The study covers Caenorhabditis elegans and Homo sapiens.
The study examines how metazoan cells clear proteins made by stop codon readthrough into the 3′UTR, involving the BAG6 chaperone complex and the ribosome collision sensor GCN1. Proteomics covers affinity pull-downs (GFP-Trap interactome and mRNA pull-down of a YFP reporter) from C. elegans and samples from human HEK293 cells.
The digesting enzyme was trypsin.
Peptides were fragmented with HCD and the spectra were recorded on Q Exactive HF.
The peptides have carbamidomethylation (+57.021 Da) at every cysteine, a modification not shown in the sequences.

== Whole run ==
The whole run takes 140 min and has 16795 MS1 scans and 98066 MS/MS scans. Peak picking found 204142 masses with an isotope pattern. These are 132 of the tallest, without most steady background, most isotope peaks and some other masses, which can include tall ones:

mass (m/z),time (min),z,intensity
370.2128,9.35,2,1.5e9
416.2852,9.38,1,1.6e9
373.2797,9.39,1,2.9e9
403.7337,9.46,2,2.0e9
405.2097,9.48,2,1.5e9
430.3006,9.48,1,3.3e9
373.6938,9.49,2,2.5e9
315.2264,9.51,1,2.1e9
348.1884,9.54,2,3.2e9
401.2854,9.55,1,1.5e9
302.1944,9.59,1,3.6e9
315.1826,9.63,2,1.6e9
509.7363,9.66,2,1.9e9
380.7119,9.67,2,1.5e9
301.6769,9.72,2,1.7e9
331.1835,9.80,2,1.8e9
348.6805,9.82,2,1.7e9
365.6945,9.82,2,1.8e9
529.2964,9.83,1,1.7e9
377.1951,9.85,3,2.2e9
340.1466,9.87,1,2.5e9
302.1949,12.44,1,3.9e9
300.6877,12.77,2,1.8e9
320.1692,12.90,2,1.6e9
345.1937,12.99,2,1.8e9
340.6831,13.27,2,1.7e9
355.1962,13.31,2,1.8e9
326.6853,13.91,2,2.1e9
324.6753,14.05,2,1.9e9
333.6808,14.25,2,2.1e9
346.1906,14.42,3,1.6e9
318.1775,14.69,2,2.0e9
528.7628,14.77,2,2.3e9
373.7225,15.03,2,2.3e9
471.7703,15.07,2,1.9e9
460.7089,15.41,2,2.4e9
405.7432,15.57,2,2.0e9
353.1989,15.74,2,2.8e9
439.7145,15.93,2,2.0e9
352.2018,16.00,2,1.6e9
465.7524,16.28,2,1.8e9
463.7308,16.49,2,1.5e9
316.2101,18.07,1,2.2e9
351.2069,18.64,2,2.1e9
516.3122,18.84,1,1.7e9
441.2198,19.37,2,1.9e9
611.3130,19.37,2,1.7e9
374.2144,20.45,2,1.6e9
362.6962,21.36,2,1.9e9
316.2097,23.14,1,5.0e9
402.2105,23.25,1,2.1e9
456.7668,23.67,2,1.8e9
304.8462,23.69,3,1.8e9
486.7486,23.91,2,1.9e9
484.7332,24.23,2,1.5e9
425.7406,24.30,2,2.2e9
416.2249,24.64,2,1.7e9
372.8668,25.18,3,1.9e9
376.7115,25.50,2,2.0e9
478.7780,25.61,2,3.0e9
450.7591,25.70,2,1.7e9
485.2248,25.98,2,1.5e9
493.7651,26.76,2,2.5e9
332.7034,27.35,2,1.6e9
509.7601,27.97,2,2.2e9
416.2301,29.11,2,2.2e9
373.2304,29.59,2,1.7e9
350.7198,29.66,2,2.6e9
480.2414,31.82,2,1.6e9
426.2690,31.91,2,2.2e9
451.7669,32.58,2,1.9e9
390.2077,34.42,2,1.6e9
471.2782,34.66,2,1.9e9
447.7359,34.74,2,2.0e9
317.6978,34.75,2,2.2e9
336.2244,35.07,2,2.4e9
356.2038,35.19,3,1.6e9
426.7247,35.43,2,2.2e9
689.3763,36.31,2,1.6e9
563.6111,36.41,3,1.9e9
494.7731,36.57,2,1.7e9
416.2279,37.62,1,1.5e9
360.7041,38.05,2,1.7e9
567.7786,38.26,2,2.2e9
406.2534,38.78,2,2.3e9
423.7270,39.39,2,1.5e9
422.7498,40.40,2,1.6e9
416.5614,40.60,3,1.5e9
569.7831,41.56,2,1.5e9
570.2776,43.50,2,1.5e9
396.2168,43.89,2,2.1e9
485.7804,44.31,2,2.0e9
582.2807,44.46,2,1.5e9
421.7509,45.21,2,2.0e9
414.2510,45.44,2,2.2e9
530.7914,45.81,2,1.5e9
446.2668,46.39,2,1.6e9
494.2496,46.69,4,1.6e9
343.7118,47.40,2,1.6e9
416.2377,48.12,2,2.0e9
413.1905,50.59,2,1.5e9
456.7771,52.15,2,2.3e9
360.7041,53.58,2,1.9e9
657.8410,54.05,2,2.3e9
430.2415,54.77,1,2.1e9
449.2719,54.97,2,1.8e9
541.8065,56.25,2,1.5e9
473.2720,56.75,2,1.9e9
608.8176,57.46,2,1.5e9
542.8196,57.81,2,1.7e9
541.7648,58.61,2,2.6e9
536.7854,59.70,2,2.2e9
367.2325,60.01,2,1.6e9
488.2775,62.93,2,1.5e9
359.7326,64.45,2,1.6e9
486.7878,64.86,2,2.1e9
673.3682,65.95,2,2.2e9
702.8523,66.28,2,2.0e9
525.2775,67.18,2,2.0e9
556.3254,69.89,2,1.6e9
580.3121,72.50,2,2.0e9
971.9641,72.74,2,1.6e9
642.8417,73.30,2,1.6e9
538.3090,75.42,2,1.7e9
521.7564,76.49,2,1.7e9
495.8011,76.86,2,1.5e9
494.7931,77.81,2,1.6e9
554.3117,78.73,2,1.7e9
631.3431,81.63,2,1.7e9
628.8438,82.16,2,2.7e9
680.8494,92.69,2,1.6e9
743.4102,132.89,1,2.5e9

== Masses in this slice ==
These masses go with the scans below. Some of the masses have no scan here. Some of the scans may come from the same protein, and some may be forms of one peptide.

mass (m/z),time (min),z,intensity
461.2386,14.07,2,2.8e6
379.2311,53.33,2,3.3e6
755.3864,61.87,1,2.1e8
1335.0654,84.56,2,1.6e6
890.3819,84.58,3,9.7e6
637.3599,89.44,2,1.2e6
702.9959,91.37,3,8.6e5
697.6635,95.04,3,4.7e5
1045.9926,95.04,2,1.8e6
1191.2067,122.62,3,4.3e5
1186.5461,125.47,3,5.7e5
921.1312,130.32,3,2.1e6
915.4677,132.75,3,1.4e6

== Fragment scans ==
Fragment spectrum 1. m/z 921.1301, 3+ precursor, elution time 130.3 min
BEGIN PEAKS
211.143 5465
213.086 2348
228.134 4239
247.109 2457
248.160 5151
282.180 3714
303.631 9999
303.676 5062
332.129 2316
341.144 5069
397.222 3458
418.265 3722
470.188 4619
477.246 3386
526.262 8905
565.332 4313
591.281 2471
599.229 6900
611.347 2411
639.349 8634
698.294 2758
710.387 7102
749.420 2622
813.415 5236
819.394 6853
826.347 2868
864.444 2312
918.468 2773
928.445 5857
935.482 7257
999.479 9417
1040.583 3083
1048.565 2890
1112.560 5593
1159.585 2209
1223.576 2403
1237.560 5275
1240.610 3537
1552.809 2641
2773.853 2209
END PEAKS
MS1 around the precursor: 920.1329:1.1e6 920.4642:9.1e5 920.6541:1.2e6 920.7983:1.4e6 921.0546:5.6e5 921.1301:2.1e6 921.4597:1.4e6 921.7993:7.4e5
Interpretation: AIPLWELPDQEEVQLADTM[Oxidation]FGLTK as its M+1 isotope (90%)
Peaks accounted for:
mz,ion
248.160,y2
282.180,b3
341.144,internal PDQ
397.222,internal PLW
418.265,y4
470.188,internal PDQE
526.262,internal PLWE
565.332,y5
599.229,internal PDQEE
639.349,internal PLWEL
698.294,internal PDQEEV
710.387,b6
749.420,y7-CH4SO
813.415,y7
864.444,y8-CH4SO
928.445,y8
935.482,y9-CH4SO
999.479,y9
1048.565,y10-CH4SO
1112.560,y10
1240.610,y11

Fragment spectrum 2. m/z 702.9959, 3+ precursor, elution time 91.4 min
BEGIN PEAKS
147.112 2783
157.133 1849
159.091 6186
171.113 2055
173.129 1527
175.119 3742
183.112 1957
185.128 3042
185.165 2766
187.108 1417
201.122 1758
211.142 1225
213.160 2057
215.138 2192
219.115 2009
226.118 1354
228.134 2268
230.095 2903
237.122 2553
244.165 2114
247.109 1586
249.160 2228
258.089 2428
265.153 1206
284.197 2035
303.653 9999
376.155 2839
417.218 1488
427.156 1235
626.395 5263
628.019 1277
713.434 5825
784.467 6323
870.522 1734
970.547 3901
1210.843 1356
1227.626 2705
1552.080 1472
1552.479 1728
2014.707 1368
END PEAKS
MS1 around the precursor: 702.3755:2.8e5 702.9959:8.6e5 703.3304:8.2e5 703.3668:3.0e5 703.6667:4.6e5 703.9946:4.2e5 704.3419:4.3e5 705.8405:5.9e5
Interpretation: M[Oxidation]VESCLGSPCWASPQLLR (90%)
Peaks accounted for:
mz,ion
159.091,W immonium
175.119,y1
183.112,b2-CH4SO
219.115,a2
247.109,b2
376.155,b3
626.395,y5
713.434,y6
784.467,y7
970.547,y8
1227.626,y10

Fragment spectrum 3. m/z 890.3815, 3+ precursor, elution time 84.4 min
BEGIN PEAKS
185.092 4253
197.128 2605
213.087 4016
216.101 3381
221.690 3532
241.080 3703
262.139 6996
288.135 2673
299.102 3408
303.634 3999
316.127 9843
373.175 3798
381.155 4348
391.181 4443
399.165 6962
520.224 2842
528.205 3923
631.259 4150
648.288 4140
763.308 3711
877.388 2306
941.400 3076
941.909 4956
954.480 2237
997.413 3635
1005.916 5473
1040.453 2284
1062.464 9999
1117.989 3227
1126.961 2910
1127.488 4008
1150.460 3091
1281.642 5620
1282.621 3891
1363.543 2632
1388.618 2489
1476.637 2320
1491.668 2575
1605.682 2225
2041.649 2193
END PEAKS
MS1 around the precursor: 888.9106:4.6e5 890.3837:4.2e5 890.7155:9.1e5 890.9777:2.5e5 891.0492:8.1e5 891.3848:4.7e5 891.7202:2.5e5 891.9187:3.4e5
Interpretation: ETWELEEFREGIEEEDQEEDK (99%)
Peaks accounted for:
mz,ion
213.087,b2-H2O
262.139,y2
288.135,internal TW
316.127,internal WE
373.175,y3-H2O
391.181,y3
399.165,b3-H2O
520.224,y4
528.205,b4-H2O
631.259,y5-NH3
648.288,y5
763.308,y6
941.400,y15++
941.909,y15++ isotope
997.413,y16-NH3++
1005.916,y16++
1062.464,y17++
1117.989,y18-H2O++
1388.618,b11-H2O
1605.682,y13

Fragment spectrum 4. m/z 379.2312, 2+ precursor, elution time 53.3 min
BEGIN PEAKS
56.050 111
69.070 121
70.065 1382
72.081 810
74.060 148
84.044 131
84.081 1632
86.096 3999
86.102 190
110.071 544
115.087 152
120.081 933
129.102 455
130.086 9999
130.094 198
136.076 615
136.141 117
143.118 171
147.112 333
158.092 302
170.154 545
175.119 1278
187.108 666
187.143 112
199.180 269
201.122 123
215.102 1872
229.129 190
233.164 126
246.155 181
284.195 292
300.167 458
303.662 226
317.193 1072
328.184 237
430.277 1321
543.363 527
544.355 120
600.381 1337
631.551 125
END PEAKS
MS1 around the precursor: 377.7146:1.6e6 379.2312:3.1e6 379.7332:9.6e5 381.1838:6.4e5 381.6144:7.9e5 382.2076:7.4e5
Interpretation: VDLIAAR (98%)
Peaks accounted for:
mz,ion
72.081,V immonium
86.096,L/I immonium
158.092,y1-NH3
175.119,y1
187.108,a2
215.102,b2
229.129,y2-NH3
246.155,y2
300.167,y3-NH3
317.193,y3
328.184,b3
430.277,y4
543.363,y5

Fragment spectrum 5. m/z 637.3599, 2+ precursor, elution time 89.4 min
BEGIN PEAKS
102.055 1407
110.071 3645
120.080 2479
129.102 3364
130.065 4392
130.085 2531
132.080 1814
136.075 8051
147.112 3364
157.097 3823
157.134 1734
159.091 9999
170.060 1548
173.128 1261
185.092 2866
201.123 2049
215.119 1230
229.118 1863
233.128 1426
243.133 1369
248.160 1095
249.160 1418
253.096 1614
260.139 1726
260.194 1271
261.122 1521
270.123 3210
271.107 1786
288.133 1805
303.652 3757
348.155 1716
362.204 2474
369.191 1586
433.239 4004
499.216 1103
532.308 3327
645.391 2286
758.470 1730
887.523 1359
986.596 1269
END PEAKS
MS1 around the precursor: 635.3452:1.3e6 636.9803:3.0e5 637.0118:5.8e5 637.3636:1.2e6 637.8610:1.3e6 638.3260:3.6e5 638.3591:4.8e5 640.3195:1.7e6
Interpretation: WTVELIVANTK (99%)
Peaks accounted for:
mz,ion
102.055,E immonium
129.102,y1-H2O
130.085,y1-NH3
147.112,y1
159.091,W immonium
173.128,internal TV-CO
201.123,internal TV
229.118,internal VE
243.133,internal EL
248.160,y2
260.139,a2
270.123,b2-H2O
288.133,b2
362.204,y3
369.191,b3-H2O
433.239,y4
532.308,y5
645.391,y6
758.470,y7
887.523,y8

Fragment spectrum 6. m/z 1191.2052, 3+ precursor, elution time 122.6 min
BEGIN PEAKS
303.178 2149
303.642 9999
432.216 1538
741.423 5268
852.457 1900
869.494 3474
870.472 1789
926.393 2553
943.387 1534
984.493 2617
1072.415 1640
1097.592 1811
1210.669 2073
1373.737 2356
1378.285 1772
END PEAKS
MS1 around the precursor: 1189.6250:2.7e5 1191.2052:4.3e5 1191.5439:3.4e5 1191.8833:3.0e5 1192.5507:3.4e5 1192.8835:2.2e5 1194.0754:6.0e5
Interpretation: M[Oxidation]PGQTEDPAELM[Oxidation]LENYDTMYLLDQPVLEQR (50%); alternatively M[Oxidation]PGQTEDPAELMLENYDTM[Oxidation]YLLDQPVLEQR (35%); alternatively MPGQTEDPAELM[Oxidation]LENYDTM[Oxidation]YLLDQPVLEQR (5%)
Too few site-determining ions to place the modification firmly.
Peaks accounted for, taking the likeliest candidate:
mz,ion
303.178,y2
432.216,y3
741.423,y6
852.457,y7-NH3
869.494,y7
943.387,b9
984.493,y8
1072.415,b10
1097.592,y9
1210.669,y10
1373.737,y11

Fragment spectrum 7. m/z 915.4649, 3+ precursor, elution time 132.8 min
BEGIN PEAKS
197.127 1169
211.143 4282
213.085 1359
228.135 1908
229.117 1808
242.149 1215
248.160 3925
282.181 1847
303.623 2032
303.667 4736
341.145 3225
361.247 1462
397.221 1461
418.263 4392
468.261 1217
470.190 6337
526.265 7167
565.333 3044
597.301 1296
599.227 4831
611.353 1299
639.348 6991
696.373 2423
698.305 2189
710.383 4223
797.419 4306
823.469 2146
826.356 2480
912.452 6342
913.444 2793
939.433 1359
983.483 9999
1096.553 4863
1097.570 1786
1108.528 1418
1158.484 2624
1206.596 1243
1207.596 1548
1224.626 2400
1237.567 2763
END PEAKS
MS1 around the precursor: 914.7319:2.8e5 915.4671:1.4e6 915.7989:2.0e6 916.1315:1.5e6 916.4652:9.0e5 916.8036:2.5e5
Interpretation: AIPLWELPDQEEVQLADTMFGLTK (99%)
Peaks accounted for:
mz,ion
211.143,internal IP
213.085,internal PD
228.135,internal VQ
229.117,internal EV
242.149,internal QL
248.160,y2
282.181,b3
341.145,internal PDQ
361.247,y3
397.221,internal PLW
418.263,y4
470.190,internal PDQE
526.265,internal PLWE
565.333,y5
599.227,internal PDQEE
639.348,internal PLWEL
696.373,y6
710.383,b6
797.419,y7
823.469,b7
912.452,y8
983.483,y9
1207.596,y11-NH3
1224.626,y11

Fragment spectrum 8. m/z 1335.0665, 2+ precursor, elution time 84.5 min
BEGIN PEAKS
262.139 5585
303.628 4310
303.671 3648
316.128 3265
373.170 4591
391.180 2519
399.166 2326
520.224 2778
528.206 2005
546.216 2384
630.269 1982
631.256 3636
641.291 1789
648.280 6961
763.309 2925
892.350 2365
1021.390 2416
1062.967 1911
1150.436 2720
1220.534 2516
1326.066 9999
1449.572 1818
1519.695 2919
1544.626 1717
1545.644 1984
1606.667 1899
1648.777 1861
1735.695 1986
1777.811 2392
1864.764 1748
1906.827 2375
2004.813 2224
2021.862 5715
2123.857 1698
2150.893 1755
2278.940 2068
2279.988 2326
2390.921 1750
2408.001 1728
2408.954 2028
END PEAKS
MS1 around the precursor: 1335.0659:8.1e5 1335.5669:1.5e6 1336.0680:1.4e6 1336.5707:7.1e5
The same neutral mass as scan 3, at another charge and at about the same time. The peaks in common include that scan's y2, y3, y4, y5 and y6.
Interpretation: ETWELEEFREGIEEEDQEEDK (99%)
Peaks accounted for:
mz,ion
262.139,y2
316.128,internal WE
373.170,y3-H2O
391.180,y3
399.166,b3-H2O
520.224,y4
528.206,b4-H2O
546.216,b4
630.269,y5-H2O
631.256,y5-NH3
641.291,b5-H2O
648.280,y5
763.309,y6
892.350,y7
1021.390,y8
1150.436,y9
1326.066,prec-H2O++
1449.572,y12
1519.695,b12
1864.764,y15-NH3
1906.827,b15
2004.813,b16-NH3
2021.862,b16
2278.940,b18
2408.001,b19

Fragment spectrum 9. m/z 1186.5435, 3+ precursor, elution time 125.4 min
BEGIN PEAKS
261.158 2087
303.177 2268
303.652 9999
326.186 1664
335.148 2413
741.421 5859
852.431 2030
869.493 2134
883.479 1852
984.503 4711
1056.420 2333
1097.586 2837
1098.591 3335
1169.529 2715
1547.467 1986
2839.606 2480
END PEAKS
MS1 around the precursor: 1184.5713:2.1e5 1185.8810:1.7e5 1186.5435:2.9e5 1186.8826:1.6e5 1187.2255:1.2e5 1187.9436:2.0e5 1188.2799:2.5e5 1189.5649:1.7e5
Interpretation: MPGQTEDPAELMLENYDTM[Oxidation]YLLDQPVLEQR as its M+2 isotope (25%); alternatively MPGQTEDPAELM[Oxidation]LEN[Deamidated]YDTMYLLDQPVLEQR as its M+1 isotope (20%); alternatively MPGQTEDPAELM[Oxidation]LENYDTMYLLDQPVLEQR as its M+2 isotope (15%)
Peaks accounted for, taking the likeliest candidate:
mz,ion
303.177,y2
741.421,y6
869.493,y7
984.503,y8
1056.420,b10
1097.586,y9
1098.591,y9 isotope
1169.529,b11

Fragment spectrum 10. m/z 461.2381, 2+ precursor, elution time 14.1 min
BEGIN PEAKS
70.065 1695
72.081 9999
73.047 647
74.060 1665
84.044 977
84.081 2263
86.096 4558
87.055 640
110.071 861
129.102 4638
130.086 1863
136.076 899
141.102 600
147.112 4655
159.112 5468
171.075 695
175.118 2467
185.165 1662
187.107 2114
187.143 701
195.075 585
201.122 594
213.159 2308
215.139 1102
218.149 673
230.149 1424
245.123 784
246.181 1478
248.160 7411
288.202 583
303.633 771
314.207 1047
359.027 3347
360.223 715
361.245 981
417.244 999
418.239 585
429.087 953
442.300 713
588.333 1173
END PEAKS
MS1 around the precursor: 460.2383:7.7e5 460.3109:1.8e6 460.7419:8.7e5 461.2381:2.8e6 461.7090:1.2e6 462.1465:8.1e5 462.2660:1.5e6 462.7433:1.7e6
Interpretation: VSM[Oxidation]EVAAAK (99%)
Peaks accounted for:
mz,ion
72.081,V immonium
84.044,E-H2O immonium
84.081,K-NH3 immonium
129.102,y1-H2O
130.086,y1-NH3
147.112,y1
159.112,a2
187.107,b2
201.122,y2-NH3
218.149,y2
230.149,y5++
360.223,y4
588.333,y6

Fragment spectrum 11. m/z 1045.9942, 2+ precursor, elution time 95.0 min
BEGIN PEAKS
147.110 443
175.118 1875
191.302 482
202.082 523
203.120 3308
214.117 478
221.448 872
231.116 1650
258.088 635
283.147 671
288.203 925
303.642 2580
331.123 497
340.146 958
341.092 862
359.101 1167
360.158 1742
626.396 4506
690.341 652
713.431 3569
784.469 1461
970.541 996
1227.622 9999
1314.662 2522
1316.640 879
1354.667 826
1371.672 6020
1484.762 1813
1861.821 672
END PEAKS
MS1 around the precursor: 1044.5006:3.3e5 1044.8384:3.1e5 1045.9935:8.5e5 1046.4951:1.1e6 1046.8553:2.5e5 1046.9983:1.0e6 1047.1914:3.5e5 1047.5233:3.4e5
Against scan 2, this peptide measures about 15.99 Da lighter. Shared peaks include scan 2's y1, y5, y6, y7, y8 and y10. Shifted by that mass: that scan's b2 to 231.116, b3 to 360.158.
Interpretation: MVESCLGSPCWASPQLLR (99%)
Peaks accounted for:
mz,ion
175.118,y1
203.120,a2
231.116,b2
258.088,internal PC
288.203,y2
360.158,b3
626.396,y5
713.431,y6
784.469,y7
970.541,y8
1227.622,y10
1314.662,y11
1354.667,y12-NH3
1371.672,y12
1484.762,y13

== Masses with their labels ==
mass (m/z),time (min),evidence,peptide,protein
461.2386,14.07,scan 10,VSM[Oxidation]EVAAAK,AGPAT3
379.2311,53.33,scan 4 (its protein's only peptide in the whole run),VDLIAAR,Aminopeptidase (H2L0M5) (rests on one peptide)
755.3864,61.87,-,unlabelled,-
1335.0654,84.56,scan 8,ETWELEEFREGIEEEDQEEDK,LAS1L
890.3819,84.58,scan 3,ETWELEEFREGIEEEDQEEDK,LAS1L
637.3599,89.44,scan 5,WTVELIVANTK,LAS1L
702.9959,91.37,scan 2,M[Oxidation]VESCLGSPCWASPQLLR,LAS1L
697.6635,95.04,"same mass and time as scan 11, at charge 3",MVESCLGSPCWASPQLLR,LAS1L
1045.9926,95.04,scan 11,MVESCLGSPCWASPQLLR,LAS1L
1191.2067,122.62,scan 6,M[Oxidation]PGQTEDPAELM[Oxidation]LENYDTMYLLDQPVLEQR (site uncertain),LAS1L
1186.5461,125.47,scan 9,MPGQTEDPAELMLENYDTM[Oxidation]YLLDQPVLEQR as its M+2 isotope (only a guess),"LAS1L, if the peptide is right"
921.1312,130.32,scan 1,AIPLWELPDQEEVQLADTM[Oxidation]FGLTK as its M+1 isotope,TWNK
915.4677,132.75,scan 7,AIPLWELPDQEEVQLADTMFGLTK,TWNK

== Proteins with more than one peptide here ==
- Scans 2, 3, 5, 6, 8 and 11: 4 peptides of Ribosomal biogenesis protein LAS1L (LAS1L, Q9Y4W2, Homo sapiens). These scans cover residues 195-215, 422-432, 465-482 and 655-684 of its 734 residues. Scan 9 may belong here too.